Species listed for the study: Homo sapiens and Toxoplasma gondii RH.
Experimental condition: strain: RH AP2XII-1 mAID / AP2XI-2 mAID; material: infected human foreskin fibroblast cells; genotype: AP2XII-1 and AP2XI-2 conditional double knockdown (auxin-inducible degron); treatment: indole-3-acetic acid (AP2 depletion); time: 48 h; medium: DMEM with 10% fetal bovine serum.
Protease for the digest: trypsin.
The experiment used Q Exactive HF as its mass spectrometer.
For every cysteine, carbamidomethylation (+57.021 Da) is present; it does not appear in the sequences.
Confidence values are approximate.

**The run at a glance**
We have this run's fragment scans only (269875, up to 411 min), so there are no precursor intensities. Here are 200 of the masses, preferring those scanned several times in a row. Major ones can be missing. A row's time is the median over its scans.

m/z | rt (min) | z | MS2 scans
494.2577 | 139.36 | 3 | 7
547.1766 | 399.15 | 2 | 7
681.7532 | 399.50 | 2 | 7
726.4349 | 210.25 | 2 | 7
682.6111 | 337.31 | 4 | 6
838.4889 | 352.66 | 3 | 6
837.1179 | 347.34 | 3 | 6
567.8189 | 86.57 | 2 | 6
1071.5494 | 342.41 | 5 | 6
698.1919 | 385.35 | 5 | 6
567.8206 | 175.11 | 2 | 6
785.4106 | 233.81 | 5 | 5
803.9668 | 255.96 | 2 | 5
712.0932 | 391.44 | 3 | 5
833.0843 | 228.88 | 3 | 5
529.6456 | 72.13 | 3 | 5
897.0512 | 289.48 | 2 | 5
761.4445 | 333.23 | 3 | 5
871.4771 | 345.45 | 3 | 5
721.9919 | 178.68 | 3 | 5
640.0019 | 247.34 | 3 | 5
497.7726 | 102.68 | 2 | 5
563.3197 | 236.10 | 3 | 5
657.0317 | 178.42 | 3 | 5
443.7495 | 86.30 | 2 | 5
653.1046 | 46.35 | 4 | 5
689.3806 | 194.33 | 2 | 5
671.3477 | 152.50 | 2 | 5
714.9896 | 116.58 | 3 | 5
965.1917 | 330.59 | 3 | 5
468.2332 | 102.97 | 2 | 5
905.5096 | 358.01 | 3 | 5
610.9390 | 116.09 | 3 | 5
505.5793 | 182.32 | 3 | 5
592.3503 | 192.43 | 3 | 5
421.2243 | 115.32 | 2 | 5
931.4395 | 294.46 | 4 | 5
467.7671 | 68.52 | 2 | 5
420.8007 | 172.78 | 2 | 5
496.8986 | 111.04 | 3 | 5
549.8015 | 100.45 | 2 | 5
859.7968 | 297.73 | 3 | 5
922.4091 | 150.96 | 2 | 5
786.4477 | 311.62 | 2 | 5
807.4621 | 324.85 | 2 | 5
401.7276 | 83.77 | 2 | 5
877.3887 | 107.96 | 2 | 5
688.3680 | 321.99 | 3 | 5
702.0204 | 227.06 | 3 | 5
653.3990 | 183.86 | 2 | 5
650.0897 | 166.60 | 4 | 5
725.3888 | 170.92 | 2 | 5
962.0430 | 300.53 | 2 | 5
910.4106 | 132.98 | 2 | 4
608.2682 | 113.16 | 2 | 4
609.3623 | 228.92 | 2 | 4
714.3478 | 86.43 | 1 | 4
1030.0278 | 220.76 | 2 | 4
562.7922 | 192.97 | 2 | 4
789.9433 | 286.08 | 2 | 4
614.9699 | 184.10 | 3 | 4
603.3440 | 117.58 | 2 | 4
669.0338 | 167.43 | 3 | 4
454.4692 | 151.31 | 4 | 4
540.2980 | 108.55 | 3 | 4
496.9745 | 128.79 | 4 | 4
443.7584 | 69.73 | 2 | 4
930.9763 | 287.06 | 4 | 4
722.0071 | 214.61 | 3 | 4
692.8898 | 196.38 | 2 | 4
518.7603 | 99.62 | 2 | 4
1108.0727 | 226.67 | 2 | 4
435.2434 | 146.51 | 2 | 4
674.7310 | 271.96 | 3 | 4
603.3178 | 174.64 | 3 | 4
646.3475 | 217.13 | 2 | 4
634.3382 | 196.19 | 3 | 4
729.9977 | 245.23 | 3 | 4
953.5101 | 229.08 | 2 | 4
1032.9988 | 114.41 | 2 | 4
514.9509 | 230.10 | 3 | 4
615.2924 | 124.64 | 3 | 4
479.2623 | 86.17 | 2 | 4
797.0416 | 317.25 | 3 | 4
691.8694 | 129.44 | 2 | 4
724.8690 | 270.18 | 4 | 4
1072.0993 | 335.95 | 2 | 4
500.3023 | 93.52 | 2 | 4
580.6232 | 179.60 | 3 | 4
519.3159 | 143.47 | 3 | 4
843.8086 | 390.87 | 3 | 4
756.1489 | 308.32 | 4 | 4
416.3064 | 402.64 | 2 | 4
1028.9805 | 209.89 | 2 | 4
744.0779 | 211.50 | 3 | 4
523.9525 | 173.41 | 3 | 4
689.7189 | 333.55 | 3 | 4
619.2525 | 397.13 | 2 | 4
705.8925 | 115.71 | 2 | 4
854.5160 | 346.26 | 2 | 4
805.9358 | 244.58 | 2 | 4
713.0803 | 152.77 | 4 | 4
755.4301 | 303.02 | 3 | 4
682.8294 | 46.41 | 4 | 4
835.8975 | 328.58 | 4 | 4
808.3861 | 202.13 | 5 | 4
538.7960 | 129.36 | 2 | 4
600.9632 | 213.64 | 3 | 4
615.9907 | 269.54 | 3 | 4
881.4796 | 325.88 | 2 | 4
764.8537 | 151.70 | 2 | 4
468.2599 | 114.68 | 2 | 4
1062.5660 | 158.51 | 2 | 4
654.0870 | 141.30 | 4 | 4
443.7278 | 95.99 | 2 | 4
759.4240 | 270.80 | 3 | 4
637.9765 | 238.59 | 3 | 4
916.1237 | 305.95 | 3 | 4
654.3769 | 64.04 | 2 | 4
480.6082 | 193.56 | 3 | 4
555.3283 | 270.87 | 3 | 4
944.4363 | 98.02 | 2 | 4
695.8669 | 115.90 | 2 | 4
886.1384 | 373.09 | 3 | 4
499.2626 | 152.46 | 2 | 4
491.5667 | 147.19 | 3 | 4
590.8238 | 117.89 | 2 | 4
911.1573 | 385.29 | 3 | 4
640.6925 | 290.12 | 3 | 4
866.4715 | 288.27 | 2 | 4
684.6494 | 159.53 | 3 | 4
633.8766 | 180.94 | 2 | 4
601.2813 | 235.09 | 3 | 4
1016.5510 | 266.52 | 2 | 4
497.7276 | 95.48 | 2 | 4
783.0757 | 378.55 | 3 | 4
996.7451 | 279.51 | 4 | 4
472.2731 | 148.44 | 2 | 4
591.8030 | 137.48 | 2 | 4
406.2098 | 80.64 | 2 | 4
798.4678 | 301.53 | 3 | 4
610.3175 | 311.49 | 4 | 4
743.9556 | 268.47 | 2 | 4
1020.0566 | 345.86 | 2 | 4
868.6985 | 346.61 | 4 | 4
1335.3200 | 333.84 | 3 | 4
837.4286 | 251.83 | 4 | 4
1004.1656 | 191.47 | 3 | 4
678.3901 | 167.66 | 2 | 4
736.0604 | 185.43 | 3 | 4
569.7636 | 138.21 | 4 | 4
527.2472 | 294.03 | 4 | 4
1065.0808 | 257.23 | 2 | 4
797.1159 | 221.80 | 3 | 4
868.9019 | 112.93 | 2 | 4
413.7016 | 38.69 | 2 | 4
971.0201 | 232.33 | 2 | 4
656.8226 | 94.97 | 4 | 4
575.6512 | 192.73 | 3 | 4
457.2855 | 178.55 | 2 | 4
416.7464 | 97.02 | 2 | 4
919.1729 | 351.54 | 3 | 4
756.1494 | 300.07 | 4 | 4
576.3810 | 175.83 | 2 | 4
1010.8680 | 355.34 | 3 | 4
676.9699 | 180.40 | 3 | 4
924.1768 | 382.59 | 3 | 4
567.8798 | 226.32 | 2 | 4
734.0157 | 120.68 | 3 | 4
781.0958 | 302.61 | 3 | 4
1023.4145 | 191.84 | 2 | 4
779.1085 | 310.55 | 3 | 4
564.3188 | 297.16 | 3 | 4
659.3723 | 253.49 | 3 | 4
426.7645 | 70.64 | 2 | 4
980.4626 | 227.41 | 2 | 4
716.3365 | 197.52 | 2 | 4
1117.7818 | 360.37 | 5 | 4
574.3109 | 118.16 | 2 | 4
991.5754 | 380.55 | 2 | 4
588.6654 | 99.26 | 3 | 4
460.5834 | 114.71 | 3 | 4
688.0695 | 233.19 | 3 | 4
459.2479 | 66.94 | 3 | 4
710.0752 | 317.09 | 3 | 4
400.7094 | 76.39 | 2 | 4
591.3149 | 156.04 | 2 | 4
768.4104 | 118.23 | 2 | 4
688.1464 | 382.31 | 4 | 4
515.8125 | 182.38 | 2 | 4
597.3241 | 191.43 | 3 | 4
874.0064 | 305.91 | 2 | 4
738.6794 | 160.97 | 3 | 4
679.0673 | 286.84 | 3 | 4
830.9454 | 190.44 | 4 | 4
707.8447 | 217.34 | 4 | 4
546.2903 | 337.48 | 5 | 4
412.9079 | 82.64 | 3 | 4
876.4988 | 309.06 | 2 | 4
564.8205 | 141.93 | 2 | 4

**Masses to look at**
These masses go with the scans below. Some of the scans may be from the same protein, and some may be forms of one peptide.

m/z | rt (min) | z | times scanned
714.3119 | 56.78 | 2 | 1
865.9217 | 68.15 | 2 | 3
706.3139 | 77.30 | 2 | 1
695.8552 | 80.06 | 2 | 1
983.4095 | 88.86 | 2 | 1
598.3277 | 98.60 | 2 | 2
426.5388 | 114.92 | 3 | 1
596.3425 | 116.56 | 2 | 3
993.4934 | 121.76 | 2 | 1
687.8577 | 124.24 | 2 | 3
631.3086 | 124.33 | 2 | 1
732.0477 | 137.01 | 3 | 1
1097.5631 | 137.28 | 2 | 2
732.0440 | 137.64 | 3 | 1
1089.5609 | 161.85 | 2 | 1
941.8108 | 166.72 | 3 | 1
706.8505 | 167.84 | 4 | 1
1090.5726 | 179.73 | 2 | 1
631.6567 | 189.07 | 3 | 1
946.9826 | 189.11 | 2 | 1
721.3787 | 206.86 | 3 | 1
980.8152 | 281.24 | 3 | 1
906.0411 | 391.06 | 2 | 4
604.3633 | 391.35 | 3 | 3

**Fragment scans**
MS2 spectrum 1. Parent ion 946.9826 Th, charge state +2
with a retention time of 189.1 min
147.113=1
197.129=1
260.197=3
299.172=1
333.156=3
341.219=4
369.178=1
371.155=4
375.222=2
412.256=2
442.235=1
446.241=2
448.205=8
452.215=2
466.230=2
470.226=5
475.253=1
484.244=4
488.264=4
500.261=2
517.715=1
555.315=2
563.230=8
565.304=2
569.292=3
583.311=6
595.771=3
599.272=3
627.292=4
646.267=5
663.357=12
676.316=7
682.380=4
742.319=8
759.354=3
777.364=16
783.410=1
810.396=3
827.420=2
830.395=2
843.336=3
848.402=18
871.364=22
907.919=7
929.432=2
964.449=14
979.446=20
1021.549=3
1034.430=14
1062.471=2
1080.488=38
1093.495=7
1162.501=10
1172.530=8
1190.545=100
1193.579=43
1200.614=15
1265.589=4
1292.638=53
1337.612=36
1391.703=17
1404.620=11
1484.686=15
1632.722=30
Call: ITEGTVVLTMATLDGDEK - 0.99
Marked peaks:
y1: 147.113
b2-H2O: 197.129
y4: 448.205
b5-H2O: 484.244
y5: 563.230
b6-H2O: 583.311
y6: 676.316
b7-H2O: 682.380
y7-H2O: 759.354
y7: 777.364
y8-H2O: 830.395
y8: 848.402
y9: 979.446
y10-H2O: 1062.471
y10: 1080.488
y11: 1193.579
y12: 1292.638
y13: 1391.703

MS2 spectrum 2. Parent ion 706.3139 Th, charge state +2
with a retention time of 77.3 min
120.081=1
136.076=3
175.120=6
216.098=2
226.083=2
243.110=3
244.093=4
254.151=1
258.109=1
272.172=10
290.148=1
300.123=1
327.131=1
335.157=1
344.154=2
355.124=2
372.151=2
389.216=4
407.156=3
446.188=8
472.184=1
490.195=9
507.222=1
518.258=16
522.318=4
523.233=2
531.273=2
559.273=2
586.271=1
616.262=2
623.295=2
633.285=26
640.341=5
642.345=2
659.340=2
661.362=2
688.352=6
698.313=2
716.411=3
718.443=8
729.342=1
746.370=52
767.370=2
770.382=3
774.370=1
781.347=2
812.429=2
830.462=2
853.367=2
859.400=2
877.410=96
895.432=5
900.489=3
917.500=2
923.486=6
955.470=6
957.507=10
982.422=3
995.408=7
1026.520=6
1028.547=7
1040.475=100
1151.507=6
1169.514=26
Call: GANEYMLDEVDR - 0.99
Marked peaks:
Y immonium: 136.076
y1: 175.120
int NE-CO: 216.098
b3-NH3: 226.083
b3: 243.110
int NE: 244.093
y2: 290.148
b4-NH3: 355.124
b4: 372.151
y3: 389.216
int NEY: 407.156
y4: 518.258
y5-NH3: 616.262
y5: 633.285
y6-NH3: 729.342
y6: 746.370
y7-H2O: 859.400
y7: 877.410
y8: 1040.475
y9-H2O: 1151.507
y9: 1169.514

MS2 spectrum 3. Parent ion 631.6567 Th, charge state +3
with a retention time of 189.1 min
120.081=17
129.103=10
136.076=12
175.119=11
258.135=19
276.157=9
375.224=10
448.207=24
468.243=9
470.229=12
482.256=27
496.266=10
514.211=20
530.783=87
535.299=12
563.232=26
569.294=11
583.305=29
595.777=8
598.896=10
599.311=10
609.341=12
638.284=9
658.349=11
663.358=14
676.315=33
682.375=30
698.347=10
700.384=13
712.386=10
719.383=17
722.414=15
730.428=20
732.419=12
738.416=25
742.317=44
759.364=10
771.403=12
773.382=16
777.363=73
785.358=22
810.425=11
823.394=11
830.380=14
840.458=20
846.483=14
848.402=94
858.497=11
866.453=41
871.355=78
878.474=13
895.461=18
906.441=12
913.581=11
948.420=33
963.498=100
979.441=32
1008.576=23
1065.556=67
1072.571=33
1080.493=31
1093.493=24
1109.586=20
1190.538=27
The same neutral mass as scan 1, in a different charge state and at about the same time. Shared peaks include that scan's y4, y5, y6, y7, y8, y9 and y10.
Call: ITEGTVVLTMATLDGDEK - 0.99
Marked peaks:
y1-H2O: 129.103
y2: 276.157
y4: 448.207
y5: 563.232
b6-H2O: 583.305
y6: 676.315
b7-H2O: 682.375
b7: 700.384
y7: 777.363
y8-H2O: 830.380
y8: 848.402
y9: 979.441
y10: 1080.493

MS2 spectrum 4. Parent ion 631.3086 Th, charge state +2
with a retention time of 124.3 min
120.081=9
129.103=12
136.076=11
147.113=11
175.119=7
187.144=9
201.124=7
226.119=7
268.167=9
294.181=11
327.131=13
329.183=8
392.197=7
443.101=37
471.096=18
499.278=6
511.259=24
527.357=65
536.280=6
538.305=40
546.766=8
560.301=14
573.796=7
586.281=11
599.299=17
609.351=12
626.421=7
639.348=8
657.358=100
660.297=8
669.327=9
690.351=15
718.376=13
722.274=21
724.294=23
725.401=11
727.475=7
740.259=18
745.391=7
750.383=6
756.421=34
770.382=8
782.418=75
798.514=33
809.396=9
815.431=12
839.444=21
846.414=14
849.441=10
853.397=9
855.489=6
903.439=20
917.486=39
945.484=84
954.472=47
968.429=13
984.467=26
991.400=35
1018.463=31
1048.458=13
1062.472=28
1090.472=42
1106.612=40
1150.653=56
Call: IGDWDHLMFK - 0.90
Marked peaks:
F immonium: 120.081
y1-H2O: 129.103
y1: 147.113
y2: 294.181
y4: 538.305
b8: 968.429

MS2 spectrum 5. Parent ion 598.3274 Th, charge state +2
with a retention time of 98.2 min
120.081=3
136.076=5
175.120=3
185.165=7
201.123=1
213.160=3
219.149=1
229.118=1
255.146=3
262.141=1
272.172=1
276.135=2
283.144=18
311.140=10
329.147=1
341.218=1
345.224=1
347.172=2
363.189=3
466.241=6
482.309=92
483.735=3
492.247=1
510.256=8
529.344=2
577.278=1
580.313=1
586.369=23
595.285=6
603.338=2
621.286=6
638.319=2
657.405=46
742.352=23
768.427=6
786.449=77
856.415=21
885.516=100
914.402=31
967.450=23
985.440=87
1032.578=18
Call: YFVEAGAIAVR - 0.99
Marked peaks:
F immonium: 120.081
Y immonium: 136.076
y1: 175.120
int VE-CO: 201.123
int VE: 229.118
a2: 283.144
b2: 311.140
int EAGA: 329.147
y3: 345.224
y5: 529.344
y6: 586.369
y7: 657.405
y8-H2O: 768.427
y8: 786.449
y9: 885.516
y10: 1032.578
Probably mixed in: LVQAFQFTDK (2+, m/z 598.82): b2 213.160, y2 262.141, b3 341.218, y3 363.189, y4 510.256, y5 638.319, y7 856.415

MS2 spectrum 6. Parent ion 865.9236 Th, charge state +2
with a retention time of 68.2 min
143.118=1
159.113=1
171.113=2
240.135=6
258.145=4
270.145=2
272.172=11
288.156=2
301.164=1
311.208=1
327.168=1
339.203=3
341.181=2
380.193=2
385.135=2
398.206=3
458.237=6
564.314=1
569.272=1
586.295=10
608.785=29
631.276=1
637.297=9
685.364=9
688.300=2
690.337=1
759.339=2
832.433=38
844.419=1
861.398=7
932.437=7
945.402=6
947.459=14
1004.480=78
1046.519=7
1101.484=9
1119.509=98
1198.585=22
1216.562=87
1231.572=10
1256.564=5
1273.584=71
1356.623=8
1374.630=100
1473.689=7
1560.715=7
Call: AQGQLLDAAGNGDEELK isolated at M+2 - 0.20 / AQ[Deamidated]GQLLDAAGNGDEELK isolated at M+1 - 0.20 / AQGQ[Deamidated]LLDAAGNGDEELK isolated at M+1 - 0.15
The 1 Da shift has two readings: isotope or deamidation.
Marked peaks under the best match:
y6: 690.337
y8: 861.398
y9: 932.437
y11-NH3: 1101.484
y12: 1231.572

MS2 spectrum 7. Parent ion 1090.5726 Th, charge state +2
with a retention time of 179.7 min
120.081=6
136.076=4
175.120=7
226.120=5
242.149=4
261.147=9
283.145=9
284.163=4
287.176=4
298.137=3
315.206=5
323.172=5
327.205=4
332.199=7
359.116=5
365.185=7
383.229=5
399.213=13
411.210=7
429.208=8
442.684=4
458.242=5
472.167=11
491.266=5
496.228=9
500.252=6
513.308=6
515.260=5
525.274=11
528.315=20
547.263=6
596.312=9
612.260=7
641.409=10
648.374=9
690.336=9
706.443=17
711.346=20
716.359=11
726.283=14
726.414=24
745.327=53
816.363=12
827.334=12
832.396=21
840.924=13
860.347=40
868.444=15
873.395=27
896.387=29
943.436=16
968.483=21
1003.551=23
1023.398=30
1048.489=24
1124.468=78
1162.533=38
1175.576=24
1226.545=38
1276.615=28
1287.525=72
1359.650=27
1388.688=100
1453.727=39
Call: ILASGANVILTTQGIDDMAM[Oxidation]K isolated at M+2 - 0.65 / ILASGANVILTTQGIDDM[Oxidation]AMK isolated at M+2 - 0.05
The fragments leave the site open.
Marked peaks under the best match:
y3: 365.185
y4: 496.228
b6: 513.308
y6: 726.283
b8: 726.414
y8-CH4SO: 832.396
y8: 896.387
y11: 1226.545

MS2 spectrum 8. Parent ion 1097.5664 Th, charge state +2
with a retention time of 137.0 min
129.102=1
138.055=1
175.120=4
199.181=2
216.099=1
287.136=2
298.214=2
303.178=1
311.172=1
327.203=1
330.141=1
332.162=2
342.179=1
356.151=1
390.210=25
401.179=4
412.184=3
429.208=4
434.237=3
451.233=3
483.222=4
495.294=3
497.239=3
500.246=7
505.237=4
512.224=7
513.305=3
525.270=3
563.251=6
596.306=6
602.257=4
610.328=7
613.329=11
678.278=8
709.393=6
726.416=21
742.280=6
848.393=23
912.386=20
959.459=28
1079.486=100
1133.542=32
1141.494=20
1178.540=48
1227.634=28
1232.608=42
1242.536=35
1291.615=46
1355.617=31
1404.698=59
Call: ILASGANVILTTQGIDDM[Oxidation]AM[Oxidation]K - 0.90
Marked peaks:
y1-H2O: 129.102
a2: 199.181
int ASG: 216.099
int TQG: 287.136
b3: 298.214
int NVI: 327.203
int SGAN: 330.141
int GANV: 342.179
b6-H2O: 495.294
y4: 512.224
b6: 513.305
y5-CH4SO: 563.251
b7-NH3: 610.328
y6-CH4SO: 678.278
b8-NH3: 709.393
b8: 726.416
y6: 742.280
y8: 912.386
y10: 1141.494
y11-CH4SO: 1178.540
y11: 1242.536
y12: 1355.617

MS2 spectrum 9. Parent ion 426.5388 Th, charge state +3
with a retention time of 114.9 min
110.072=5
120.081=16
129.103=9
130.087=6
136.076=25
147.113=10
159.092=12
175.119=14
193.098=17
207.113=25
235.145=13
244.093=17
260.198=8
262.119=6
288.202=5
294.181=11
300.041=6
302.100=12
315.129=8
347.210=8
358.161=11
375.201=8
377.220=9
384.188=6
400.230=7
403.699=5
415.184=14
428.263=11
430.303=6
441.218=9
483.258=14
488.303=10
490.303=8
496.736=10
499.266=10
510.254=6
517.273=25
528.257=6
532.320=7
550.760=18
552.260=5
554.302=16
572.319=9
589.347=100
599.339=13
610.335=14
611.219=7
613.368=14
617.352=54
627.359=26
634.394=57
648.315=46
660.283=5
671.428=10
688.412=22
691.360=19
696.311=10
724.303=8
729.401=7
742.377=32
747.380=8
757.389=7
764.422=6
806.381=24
Relative to scan 4, the neutral mass is about 15.99 Da heavier. Shared peaks include that scan's y1 and y2. Moved by the same mass: scan 4's y4 to 554.302.
Call: IGDWDHLM[Oxidation]FK - 0.99
Marked peaks:
H immonium: 110.072
F immonium: 120.081
y1-H2O: 129.103
y1-NH3: 130.087
y1: 147.113
W immonium: 159.092
y2: 294.181
y3-CH4SO: 377.220
y6(2+): 403.699
y3: 441.218
y4-CH4SO: 490.303
y7(2+): 496.736
y4: 554.302
y5-CH4SO: 627.359
y5: 691.360
a6: 696.311
b6: 724.303
y6: 806.381

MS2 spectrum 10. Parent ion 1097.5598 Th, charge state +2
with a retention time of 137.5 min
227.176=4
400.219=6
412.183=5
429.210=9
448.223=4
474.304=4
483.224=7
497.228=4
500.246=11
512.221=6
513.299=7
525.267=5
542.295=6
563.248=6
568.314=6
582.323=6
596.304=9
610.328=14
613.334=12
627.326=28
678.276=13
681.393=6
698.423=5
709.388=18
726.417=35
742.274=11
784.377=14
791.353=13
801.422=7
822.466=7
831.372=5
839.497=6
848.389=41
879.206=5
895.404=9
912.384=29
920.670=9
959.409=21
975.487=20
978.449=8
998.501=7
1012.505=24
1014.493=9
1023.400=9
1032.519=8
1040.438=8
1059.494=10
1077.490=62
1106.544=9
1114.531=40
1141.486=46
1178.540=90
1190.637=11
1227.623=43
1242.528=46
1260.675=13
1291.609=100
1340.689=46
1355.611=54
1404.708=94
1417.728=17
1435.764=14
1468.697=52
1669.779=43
Same precursor as scan 8. Shared peaks include scan 8's b6, b8, y4, y6, y8, y10, y11 and y12.
Call: ILASGANVILTTQGIDDM[Oxidation]AM[Oxidation]K - 0.99
Marked peaks:
b2: 227.176
int TQGI: 400.219
y4-CH4SO: 448.223
y4: 512.221
b6: 513.299
y5-CH4SO: 563.248
b7-NH3: 610.328
y6-CH4SO: 678.276
a8: 698.423
b8-NH3: 709.388
b8: 726.417
y6: 742.274
y14(2+): 784.377
b9-NH3: 822.466
b9: 839.497
y8: 912.384
y19-H2O(2+): 975.487
y9-NH3: 1023.400
y20-NH3(2+): 1032.519
y9: 1040.438
y10-CH4SO: 1077.490
y10: 1141.486
y11-CH4SO: 1178.540
y11: 1242.528
y12: 1355.611
y13-CH4SO: 1404.708
y13: 1468.697

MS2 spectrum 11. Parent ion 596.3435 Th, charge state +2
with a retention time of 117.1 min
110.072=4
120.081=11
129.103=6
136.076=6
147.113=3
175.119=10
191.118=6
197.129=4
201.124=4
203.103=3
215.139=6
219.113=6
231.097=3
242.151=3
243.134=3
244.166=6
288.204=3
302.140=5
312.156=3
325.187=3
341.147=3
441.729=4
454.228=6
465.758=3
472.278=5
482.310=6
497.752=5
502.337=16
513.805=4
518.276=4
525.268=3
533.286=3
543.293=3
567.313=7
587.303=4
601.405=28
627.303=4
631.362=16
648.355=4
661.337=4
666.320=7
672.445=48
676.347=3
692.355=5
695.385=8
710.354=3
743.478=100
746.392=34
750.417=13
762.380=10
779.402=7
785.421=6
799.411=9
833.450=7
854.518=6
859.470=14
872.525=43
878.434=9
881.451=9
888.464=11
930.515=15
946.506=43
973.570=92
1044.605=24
Call: FATEAAVTILR - 0.99
Marked peaks:
F immonium: 120.081
y1: 175.119
a2: 191.118
int TI-H2O: 197.129
int VT: 201.124
int TE-CO: 203.103
int TI: 215.139
b2: 219.113
int TE: 231.097
int AAV: 242.151
y2: 288.204
y4: 502.337
y10-H2O(2+): 513.805
y5: 601.405
y6: 672.445
y7: 743.478
y8-H2O: 854.518
y8: 872.525
y9: 973.570
y10: 1044.605

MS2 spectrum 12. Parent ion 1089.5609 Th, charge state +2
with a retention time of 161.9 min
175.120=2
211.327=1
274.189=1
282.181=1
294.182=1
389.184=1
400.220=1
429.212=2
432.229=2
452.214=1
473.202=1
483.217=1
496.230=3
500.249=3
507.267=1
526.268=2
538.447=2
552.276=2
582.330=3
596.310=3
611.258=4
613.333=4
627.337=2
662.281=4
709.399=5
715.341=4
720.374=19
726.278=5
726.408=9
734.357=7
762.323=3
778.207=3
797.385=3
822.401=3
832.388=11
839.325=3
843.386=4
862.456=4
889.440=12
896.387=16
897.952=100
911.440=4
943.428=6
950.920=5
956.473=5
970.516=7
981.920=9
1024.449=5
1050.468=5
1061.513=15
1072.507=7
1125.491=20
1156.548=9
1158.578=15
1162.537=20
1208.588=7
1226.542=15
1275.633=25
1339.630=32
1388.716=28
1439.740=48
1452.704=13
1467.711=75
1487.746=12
Against scan 10, this peptide measures about 16.00 Da lighter. Shared peaks include that scan's b8. Shifted by that mass: scan 10's y4 to 496.230, y6 to 726.278, y8 to 896.387, y9 to 1024.449, y10 to 1125.491.
Call: ILASGANVILTTQGIDDM[Oxidation]AMK - 0.55 / ILASGANVILTTQGIDDMAM[Oxidation]K - 0.40
The fragments leave the site open.
Marked peaks under the best match:
y4-CH4SO: 432.229
y4: 496.230
y5: 611.258
b7: 627.337
y6-CH4SO: 662.281
b8-NH3: 709.399
y6: 726.278
b8: 726.408
y8-CH4SO: 832.388
y8: 896.387
y9: 1024.449
y10: 1125.491
y11-CH4SO: 1162.537
y11: 1226.542
y12-CH4SO: 1275.633
y12: 1339.630
y13-CH4SO: 1388.716
y13: 1452.704

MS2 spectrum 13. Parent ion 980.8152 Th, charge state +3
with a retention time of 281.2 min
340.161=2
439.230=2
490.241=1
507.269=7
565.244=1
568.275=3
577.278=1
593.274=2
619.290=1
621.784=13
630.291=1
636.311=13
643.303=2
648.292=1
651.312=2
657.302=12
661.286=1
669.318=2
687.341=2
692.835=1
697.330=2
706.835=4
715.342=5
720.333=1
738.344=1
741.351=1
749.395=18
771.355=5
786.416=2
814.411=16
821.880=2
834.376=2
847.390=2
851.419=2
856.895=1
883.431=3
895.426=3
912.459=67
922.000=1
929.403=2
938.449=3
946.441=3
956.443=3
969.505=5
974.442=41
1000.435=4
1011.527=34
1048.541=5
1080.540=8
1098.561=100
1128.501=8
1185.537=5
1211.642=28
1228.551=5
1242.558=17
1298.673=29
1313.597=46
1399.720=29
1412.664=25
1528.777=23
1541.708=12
Call: ALEYTHVCPGGGAVETSLSVYLENFAR - 0.99
Marked peaks:
int PGGGA: 340.161
int PGGGAV: 439.230
y4-NH3: 490.241
y4: 507.269
b11(2+): 593.274
y5-NH3: 619.290
b12(2+): 621.784
y5: 636.311
b13-H2O(2+): 648.292
b13(2+): 657.302
b6-H2O: 697.330
b14(2+): 706.835
b6: 715.342
y6: 749.395
b15(2+): 771.355
a7: 786.416
b7: 814.411
b16(2+): 821.880
y7-NH3: 895.426
y7: 912.459
a8: 946.441
b8: 974.442
y8: 1011.527
y9-H2O: 1080.540
y9: 1098.561
b11: 1185.537
y10: 1211.642
b12: 1242.558
y11: 1298.673
b13: 1313.597
y12: 1399.720
b14: 1412.664
y13: 1528.777
b15: 1541.708

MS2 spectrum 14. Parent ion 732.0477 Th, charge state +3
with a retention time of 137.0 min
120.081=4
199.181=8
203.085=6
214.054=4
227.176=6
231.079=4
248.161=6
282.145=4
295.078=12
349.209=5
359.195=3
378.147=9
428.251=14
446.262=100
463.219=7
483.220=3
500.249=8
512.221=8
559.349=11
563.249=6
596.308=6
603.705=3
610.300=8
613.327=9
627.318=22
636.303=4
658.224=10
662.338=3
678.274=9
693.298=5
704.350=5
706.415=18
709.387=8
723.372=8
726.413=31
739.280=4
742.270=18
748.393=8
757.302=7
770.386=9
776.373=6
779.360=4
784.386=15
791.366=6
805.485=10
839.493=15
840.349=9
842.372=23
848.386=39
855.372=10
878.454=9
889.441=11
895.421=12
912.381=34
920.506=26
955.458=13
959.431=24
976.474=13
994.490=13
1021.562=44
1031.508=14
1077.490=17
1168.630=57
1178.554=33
The same neutral mass as scan 8, at another charge and at about the same time. The peaks in common include scan 8's b8, y4, y6 and y8.
Call: ILASGANVILTTQGIDDM[Oxidation]AM[Oxidation]K - 0.90
Marked peaks:
a2: 199.181
b2: 227.176
y4: 512.221
y5-CH4SO: 563.249
y6-CH4SO: 678.274
b8-NH3: 709.387
b8: 726.413
y6: 742.270
y14(2+): 784.386
b9: 839.493
y8-CH4SO: 848.386
y7: 855.372
y8: 912.381
y10-CH4SO: 1077.490

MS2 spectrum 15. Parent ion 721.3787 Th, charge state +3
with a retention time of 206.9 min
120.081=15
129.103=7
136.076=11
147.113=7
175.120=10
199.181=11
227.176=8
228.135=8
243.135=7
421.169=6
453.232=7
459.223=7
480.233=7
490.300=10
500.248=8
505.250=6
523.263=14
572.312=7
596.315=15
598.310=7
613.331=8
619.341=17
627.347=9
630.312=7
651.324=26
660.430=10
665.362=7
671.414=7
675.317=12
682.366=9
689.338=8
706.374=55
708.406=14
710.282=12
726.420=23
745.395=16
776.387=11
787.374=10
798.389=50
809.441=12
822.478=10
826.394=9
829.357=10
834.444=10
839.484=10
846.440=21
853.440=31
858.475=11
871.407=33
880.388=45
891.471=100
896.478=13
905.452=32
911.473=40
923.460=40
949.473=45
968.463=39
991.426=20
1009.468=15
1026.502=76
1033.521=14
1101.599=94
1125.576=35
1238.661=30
Against scan 10, the neutral mass is about 31.99 Da lighter. The peaks in common include scan 10's b2, b8 and b9. Moved by the same mass: that scan's y4 to 480.233, y6 to 710.282, y8 to 880.388.
Call: ILASGANVILTTQGIDDMAMK - 0.90
Marked peaks:
y1-H2O: 129.103
y1: 147.113
a2: 199.181
b2: 227.176
y4: 480.233
b7: 627.347
b8-H2O: 708.406
y6: 710.282
b8: 726.420
b9-NH3: 822.478
b9: 839.484
y8: 880.388
y19(2+): 968.463
y9-NH3: 991.426
Probably mixed in: HKEINDSVIVDLFQGQYR (3+, m/z 721.04): y1 175.120, y4 523.263, y5 651.324, y6 798.389, y7 911.473, b8 923.460, y8 1026.502, y9 1125.576, y10 1238.661

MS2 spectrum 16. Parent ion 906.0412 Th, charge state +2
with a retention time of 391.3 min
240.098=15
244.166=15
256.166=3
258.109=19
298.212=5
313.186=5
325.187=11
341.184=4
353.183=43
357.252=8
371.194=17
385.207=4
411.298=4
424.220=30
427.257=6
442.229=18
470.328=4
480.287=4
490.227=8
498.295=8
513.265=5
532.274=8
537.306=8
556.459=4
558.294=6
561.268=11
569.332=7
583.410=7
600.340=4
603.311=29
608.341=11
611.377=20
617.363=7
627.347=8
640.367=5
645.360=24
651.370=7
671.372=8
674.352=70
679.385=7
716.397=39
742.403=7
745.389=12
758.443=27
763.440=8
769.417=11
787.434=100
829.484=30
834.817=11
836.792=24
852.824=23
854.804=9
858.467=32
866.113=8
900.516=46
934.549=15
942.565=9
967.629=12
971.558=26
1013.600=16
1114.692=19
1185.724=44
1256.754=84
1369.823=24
Call: EQLAIAAFAEALLIIPK - 0.99
Marked peaks:
b2-H2O: 240.098
y2: 244.166
int AIA: 256.166
b2: 258.109
int LAI: 298.212
int QLA: 313.186
b3-H2O: 353.183
y3: 357.252
b3: 371.194
int AEAL: 385.207
int ALLI: 411.298
b4-H2O: 424.220
int EALL: 427.257
b4: 442.229
y4: 470.328
b5-H2O: 537.306
y5: 583.410
b6-H2O: 608.341
b7-H2O: 679.385
y9: 967.629
y10: 1114.692
y11: 1185.724
y12: 1256.754
y13: 1369.823

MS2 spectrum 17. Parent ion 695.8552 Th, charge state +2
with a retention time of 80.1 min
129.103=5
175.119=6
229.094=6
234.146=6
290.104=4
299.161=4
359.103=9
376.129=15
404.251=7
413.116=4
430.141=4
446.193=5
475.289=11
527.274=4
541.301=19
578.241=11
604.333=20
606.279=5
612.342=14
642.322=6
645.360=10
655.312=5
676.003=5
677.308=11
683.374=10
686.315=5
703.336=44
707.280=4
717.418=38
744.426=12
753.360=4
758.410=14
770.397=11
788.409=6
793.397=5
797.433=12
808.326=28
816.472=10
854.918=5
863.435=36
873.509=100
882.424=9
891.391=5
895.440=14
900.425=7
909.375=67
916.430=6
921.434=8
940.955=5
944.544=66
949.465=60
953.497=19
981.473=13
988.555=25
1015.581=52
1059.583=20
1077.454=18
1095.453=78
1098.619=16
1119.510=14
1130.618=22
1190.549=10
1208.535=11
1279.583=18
Call: NNM[Oxidation]AAGVIEAAVSK - 0.99
Marked peaks:
y1-H2O: 129.103
b2: 229.094
y2: 234.146
b3-NH3: 359.103
b3: 376.129
y4: 404.251
b4-NH3: 430.141
y5: 475.289
y6: 604.333
y7: 717.418
y9: 873.509
b9: 916.430
y10: 944.544
y11: 1015.581
y12-CH4SO: 1098.619

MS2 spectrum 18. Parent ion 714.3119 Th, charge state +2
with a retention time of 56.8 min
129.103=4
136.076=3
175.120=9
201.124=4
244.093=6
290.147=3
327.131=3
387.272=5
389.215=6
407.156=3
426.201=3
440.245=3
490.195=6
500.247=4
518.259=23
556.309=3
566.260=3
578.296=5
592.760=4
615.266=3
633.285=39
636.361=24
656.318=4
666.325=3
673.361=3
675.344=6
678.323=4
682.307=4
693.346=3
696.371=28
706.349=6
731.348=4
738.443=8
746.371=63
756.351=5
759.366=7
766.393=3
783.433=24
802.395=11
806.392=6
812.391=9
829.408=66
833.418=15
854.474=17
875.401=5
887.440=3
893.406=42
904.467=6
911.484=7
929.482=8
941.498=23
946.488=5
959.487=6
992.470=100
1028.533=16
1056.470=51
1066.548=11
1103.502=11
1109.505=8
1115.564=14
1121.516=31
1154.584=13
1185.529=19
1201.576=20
Against scan 2, the neutral mass is about 16.00 Da heavier. Shared peaks include that scan's y1, y2, y3, y4, y5 and y6. Moved by the same mass: that scan's y7 to 893.406, y8 to 1056.470.
Call: GANEYM[Oxidation]LDEVDR - 0.99
Marked peaks:
Y immonium: 136.076
y1: 175.120
y2: 290.147
y3: 389.215
int NEY: 407.156
y4-H2O: 500.247
y4: 518.259
y5: 633.285
p-CH4SO(2+): 682.307
y6: 746.371
y7-CH4SO: 829.408
y7-H2O: 875.401
y7: 893.406
y8-CH4SO: 992.470
y8: 1056.470
y9-CH4SO: 1121.516

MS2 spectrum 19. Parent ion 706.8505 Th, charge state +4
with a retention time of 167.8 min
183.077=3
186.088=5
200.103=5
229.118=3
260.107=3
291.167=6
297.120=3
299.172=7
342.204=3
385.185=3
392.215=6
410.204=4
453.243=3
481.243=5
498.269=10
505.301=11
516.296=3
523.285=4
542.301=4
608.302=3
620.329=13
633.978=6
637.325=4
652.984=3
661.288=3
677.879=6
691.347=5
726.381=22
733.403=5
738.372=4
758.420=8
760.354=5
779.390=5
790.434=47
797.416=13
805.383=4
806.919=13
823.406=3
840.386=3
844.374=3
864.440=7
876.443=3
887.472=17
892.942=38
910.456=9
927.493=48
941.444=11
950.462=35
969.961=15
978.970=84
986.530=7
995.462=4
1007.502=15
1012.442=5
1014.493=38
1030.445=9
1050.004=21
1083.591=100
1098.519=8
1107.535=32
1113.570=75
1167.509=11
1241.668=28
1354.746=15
Call: AQGQLLDAAGN[Deamidated]GDEELKWHGLDLTSGK - 0.99
Marked peaks:
b2-NH3: 183.077
int QG: 186.088
b2: 200.103
int LD: 229.118
y3: 291.167
int GQL: 299.172
int LLD: 342.204
b4: 385.185
y4: 392.215
b5-NH3: 481.243
b5: 498.269
y5: 505.301
y6: 620.329
y17(3+): 633.978
y18(3+): 652.984
y12(2+): 677.879
b7: 726.381
y7: 733.403
y8: 790.434
b8: 797.416
y14(2+): 806.919
y15(2+): 864.440
y16(2+): 892.942
y9-NH3: 910.456
y9: 927.493
y17-H2O(2+): 941.444
y17(2+): 950.462
y18-H2O(2+): 969.961
y18(2+): 978.970
y19(2+): 1014.493
y20(2+): 1050.004
y21-H2O(2+): 1098.519
y21(2+): 1107.535
y10: 1113.570
y11: 1241.668
y12: 1354.746

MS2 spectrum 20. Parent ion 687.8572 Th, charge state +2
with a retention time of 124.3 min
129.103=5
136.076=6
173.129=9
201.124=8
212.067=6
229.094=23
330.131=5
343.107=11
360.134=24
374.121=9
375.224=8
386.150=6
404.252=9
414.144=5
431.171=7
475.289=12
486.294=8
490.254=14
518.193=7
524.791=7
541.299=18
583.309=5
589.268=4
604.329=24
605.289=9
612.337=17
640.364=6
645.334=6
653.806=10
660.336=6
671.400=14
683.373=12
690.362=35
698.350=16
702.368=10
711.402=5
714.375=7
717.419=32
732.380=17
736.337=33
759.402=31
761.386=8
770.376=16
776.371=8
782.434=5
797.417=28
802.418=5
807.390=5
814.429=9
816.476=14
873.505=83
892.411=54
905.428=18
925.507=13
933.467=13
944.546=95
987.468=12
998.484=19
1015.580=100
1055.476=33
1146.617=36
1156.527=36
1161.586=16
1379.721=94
Compared with scan 17, this peptide measures about 16.00 Da lighter. Shared peaks include that scan's b2, y4, y5, y6, y7, y9, y10 and y11. Moved by the same mass: scan 17's b3 to 360.134.
Call: NNMAAGVIEAAVSK - 0.99
Marked peaks:
y1-H2O: 129.103
b2-NH3: 212.067
b2: 229.094
b3-NH3: 343.107
b3: 360.134
y4: 404.252
b4-NH3: 414.144
b4: 431.171
y5: 475.289
y6: 604.329
y7: 717.419
y8: 816.476
y9: 873.505
y10: 944.546
y11: 1015.580
y12: 1146.617

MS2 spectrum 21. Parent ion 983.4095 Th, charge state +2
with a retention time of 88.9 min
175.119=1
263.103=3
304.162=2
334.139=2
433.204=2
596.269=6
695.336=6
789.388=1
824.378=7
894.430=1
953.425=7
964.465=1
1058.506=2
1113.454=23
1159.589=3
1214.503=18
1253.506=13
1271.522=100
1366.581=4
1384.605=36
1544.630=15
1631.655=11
Call: FDASCLGTCEEVYEER isolated at M+1 - 0.99
Marked peaks:
y1: 175.119
b2: 263.103
y2: 304.162
b3: 334.139
y3: 433.204
y4: 596.269
y5: 695.336
y6: 824.378
y7: 953.425
y8: 1113.454
y9: 1214.503
y10-H2O: 1253.506
y10: 1271.522
y11: 1384.605
y12: 1544.630
y13: 1631.655

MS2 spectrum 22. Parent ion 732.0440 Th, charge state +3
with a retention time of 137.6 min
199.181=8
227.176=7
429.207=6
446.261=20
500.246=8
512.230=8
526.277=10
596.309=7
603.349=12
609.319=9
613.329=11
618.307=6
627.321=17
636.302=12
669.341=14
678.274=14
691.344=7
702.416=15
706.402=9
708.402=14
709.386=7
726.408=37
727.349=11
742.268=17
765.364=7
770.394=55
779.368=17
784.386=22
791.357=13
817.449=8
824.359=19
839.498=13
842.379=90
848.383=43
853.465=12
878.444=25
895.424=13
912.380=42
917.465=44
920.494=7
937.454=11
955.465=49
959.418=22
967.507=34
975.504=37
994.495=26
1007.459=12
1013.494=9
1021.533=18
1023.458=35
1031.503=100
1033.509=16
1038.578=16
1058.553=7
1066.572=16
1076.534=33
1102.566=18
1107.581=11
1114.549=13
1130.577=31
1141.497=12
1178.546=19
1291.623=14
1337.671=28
Same neutral mass as scan 10, in a different charge state and at about the same time. Shared peaks include scan 10's b2, b8, b9, y4, y6, y8, y10 and y14(2+).
Call: ILASGANVILTTQGIDDM[Oxidation]AM[Oxidation]K - 0.90
Marked peaks:
a2: 199.181
b2: 227.176
y4: 512.230
y6-CH4SO: 678.274
b8-H2O: 708.402
b8-NH3: 709.386
b8: 726.408
y6: 742.268
y14(2+): 784.386
y7-CH4SO: 791.357
b9: 839.498
y8-CH4SO: 848.383
y8: 912.380
y10: 1141.497
y12-CH4SO: 1291.623

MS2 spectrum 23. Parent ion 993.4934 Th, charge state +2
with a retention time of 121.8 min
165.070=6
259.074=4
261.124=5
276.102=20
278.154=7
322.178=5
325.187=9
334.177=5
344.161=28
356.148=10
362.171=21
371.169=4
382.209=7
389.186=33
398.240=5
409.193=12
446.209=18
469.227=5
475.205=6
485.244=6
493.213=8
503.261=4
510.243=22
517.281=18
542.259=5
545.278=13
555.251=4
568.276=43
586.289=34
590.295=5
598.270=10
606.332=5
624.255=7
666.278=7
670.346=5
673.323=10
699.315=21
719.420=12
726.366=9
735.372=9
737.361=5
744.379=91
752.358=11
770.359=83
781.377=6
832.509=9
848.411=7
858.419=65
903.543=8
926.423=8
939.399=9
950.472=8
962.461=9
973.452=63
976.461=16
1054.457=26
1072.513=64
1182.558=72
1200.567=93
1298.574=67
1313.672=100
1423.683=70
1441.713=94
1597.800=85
Call: M[Oxidation]QLGVQIQVDNPEELEK - 0.90
Marked peaks:
b2-NH3: 259.074
b2: 276.102
b3-CH4SO: 325.187
int PEE: 356.148
b3-H2O: 371.169
b4-CH4SO: 382.209
b3: 389.186
int QLGV: 398.240
b4: 446.209
int PEEL: 469.227
a5: 517.281
b5: 545.278
int PEELE: 598.270
b6: 673.323
y6-H2O: 726.366
y6: 744.379
y7: 858.419
y8: 973.452
y9: 1072.513
y10-H2O: 1182.558
y10: 1200.567
y11: 1313.672
y12-H2O: 1423.683
y12: 1441.713
y14: 1597.800

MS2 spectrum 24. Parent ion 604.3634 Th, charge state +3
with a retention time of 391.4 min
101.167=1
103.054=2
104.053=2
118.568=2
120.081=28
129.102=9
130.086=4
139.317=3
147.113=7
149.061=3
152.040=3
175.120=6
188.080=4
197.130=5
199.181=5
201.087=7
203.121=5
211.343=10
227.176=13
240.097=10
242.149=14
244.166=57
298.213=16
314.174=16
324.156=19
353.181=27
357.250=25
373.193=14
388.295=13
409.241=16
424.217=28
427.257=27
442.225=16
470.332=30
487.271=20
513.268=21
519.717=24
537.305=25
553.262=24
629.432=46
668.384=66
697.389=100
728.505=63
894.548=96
The same neutral mass as scan 16, in a different charge state and at about the same time. Recurring here: scan 16's y2, y3 and y4.
Call: EQLAIAAFAEALLIIPK - 0.90
Marked peaks:
F immonium: 120.081
y1-H2O: 129.102
y1-NH3: 130.086
y1: 147.113
b2-H2O: 240.097
y2: 244.166
int LAI: 298.213
int EAL: 314.174
b3-H2O: 353.181
y3: 357.250
b4-H2O: 424.217
int EALL: 427.257
y4: 470.332
b5-H2O: 537.305
b7: 697.389

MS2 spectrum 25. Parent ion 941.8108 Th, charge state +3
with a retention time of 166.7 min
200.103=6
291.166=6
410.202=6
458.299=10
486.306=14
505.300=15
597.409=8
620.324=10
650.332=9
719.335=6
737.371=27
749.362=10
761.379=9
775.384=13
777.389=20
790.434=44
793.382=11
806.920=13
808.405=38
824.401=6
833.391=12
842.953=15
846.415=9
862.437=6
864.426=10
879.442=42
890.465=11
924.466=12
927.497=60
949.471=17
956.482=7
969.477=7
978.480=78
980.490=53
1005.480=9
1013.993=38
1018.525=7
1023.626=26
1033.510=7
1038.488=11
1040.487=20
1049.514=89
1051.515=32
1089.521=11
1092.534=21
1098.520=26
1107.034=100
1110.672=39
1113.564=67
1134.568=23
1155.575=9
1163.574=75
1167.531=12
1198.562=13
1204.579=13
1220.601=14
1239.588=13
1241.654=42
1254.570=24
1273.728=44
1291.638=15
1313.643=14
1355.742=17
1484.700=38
Compared with scan 19, the neutral mass is about 0.96 Da lighter. The peaks in common include scan 19's y5, y6, y8, y9, y10, y11, y14(2+) and y15(2+). Moved by the same mass, divided by the ion's charge: scan 19's y18(2+) to 978.480, y19(2+) to 1013.993, y20(2+) to 1049.514, y21(2+) to 1107.034.
Call: AQGQLLDAAGNGDEELKWHGLDLTSGK - 0.90
Marked peaks:
b2: 200.103
y3: 291.166
y5: 505.300
y6: 620.324
y8: 790.434
y14(2+): 806.920
y15(2+): 864.426
y9: 927.497
y18-H2O(2+): 969.477
y18(2+): 978.480
y19-NH3(2+): 1005.480
y19(2+): 1013.993
y20(2+): 1049.514
y21-NH3(2+): 1098.520
y21(2+): 1107.034
y10: 1113.564
y22(2+): 1163.574
y11: 1241.654
Probably mixed in: EKLCYVALDFEQEM[Oxidation]ATAASSSSLEK (3+, m/z 941.78): y6 650.332, y7 737.371, y8 808.405, y9 879.442, y10 980.490, b9 1092.534, y12 1198.562

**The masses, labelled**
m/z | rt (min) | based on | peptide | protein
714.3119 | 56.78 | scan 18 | GANEYM[Oxidation]LDEVDR | T-complex protein 1 subunit alpha (B9PHJ9)
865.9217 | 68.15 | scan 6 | AQGQLLDAAGNGDEELK isolated at M+2 (only a guess) | T-complex protein 1 subunit alpha (B9PHJ9), if the peptide is right
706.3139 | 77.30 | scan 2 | GANEYMLDEVDR | T-complex protein 1 subunit alpha (B9PHJ9)
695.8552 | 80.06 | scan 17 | NNM[Oxidation]AAGVIEAAVSK | T-complex protein 1 subunit alpha (B9PHJ9)
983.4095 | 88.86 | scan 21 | FDASCLGTCEEVYEER isolated at M+1 | T-complex protein 1 subunit alpha (B9PHJ9)
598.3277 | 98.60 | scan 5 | YFVEAGAIAVR | T-complex protein 1 subunit alpha (B9PHJ9)
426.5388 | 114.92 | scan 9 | IGDWDHLM[Oxidation]FK | T-complex protein 1 subunit alpha (B9PHJ9)
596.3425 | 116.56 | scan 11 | FATEAAVTILR | T-complex protein 1 subunit alpha (B9PHJ9)
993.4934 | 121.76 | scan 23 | M[Oxidation]QLGVQIQVDNPEELEK | T-complex protein 1 subunit alpha (B9PHJ9)
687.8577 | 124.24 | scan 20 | NNMAAGVIEAAVSK | T-complex protein 1 subunit alpha (B9PHJ9)
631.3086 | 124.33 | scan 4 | IGDWDHLMFK | T-complex protein 1 subunit alpha (B9PHJ9)
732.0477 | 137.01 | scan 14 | ILASGANVILTTQGIDDM[Oxidation]AM[Oxidation]K | T-complex protein 1 subunit alpha (B9PHJ9)
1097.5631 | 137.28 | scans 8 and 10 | ILASGANVILTTQGIDDM[Oxidation]AM[Oxidation]K | T-complex protein 1 subunit alpha (B9PHJ9)
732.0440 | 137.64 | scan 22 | ILASGANVILTTQGIDDM[Oxidation]AM[Oxidation]K | T-complex protein 1 subunit alpha (B9PHJ9)
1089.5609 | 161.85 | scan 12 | ILASGANVILTTQGIDDM[Oxidation]AMK (site uncertain) | T-complex protein 1 subunit alpha (B9PHJ9)
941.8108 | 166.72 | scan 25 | AQGQLLDAAGNGDEELKWHGLDLTSGK | T-complex protein 1 subunit alpha (B9PHJ9)
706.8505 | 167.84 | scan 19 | AQGQLLDAAGN[Deamidated]GDEELKWHGLDLTSGK | T-complex protein 1 subunit alpha (B9PHJ9)
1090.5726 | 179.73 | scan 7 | ILASGANVILTTQGIDDMAM[Oxidation]K isolated at M+2 (uncertain) | T-complex protein 1 subunit alpha (B9PHJ9), if the peptide is right
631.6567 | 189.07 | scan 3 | ITEGTVVLTMATLDGDEK | T-complex protein 1 subunit alpha (B9PHJ9)
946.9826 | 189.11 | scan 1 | ITEGTVVLTMATLDGDEK | T-complex protein 1 subunit alpha (B9PHJ9)
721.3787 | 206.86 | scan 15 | ILASGANVILTTQGIDDMAMK | T-complex protein 1 subunit alpha (B9PHJ9)
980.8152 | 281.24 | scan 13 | ALEYTHVCPGGGAVETSLSVYLENFAR | T-complex protein 1 subunit alpha (B9PHJ9)
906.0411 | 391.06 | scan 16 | EQLAIAAFAEALLIIPK | T-complex protein 1 subunit alpha (B9PHJ9)
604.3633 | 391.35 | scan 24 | EQLAIAAFAEALLIIPK | T-complex protein 1 subunit alpha (B9PHJ9)

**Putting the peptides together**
- Scans 1, 2, 3, 4, 5, 8, 9, 10, 11, 12, 13, 14, 15, 16, 17, 18, 19, 20, 21, 22, 23, 24 and 25: 12 peptides of T-complex protein 1 subunit alpha (BN1205_025520, B9PHJ9, Toxoplasma gondii). These scans cover residues 244-260, 276-307, 320-363, 377-388, 400-426, 432-448, 472-498, 501-514 and 520-530 of its 548 residues. Scans 6 and 7 may belong here too.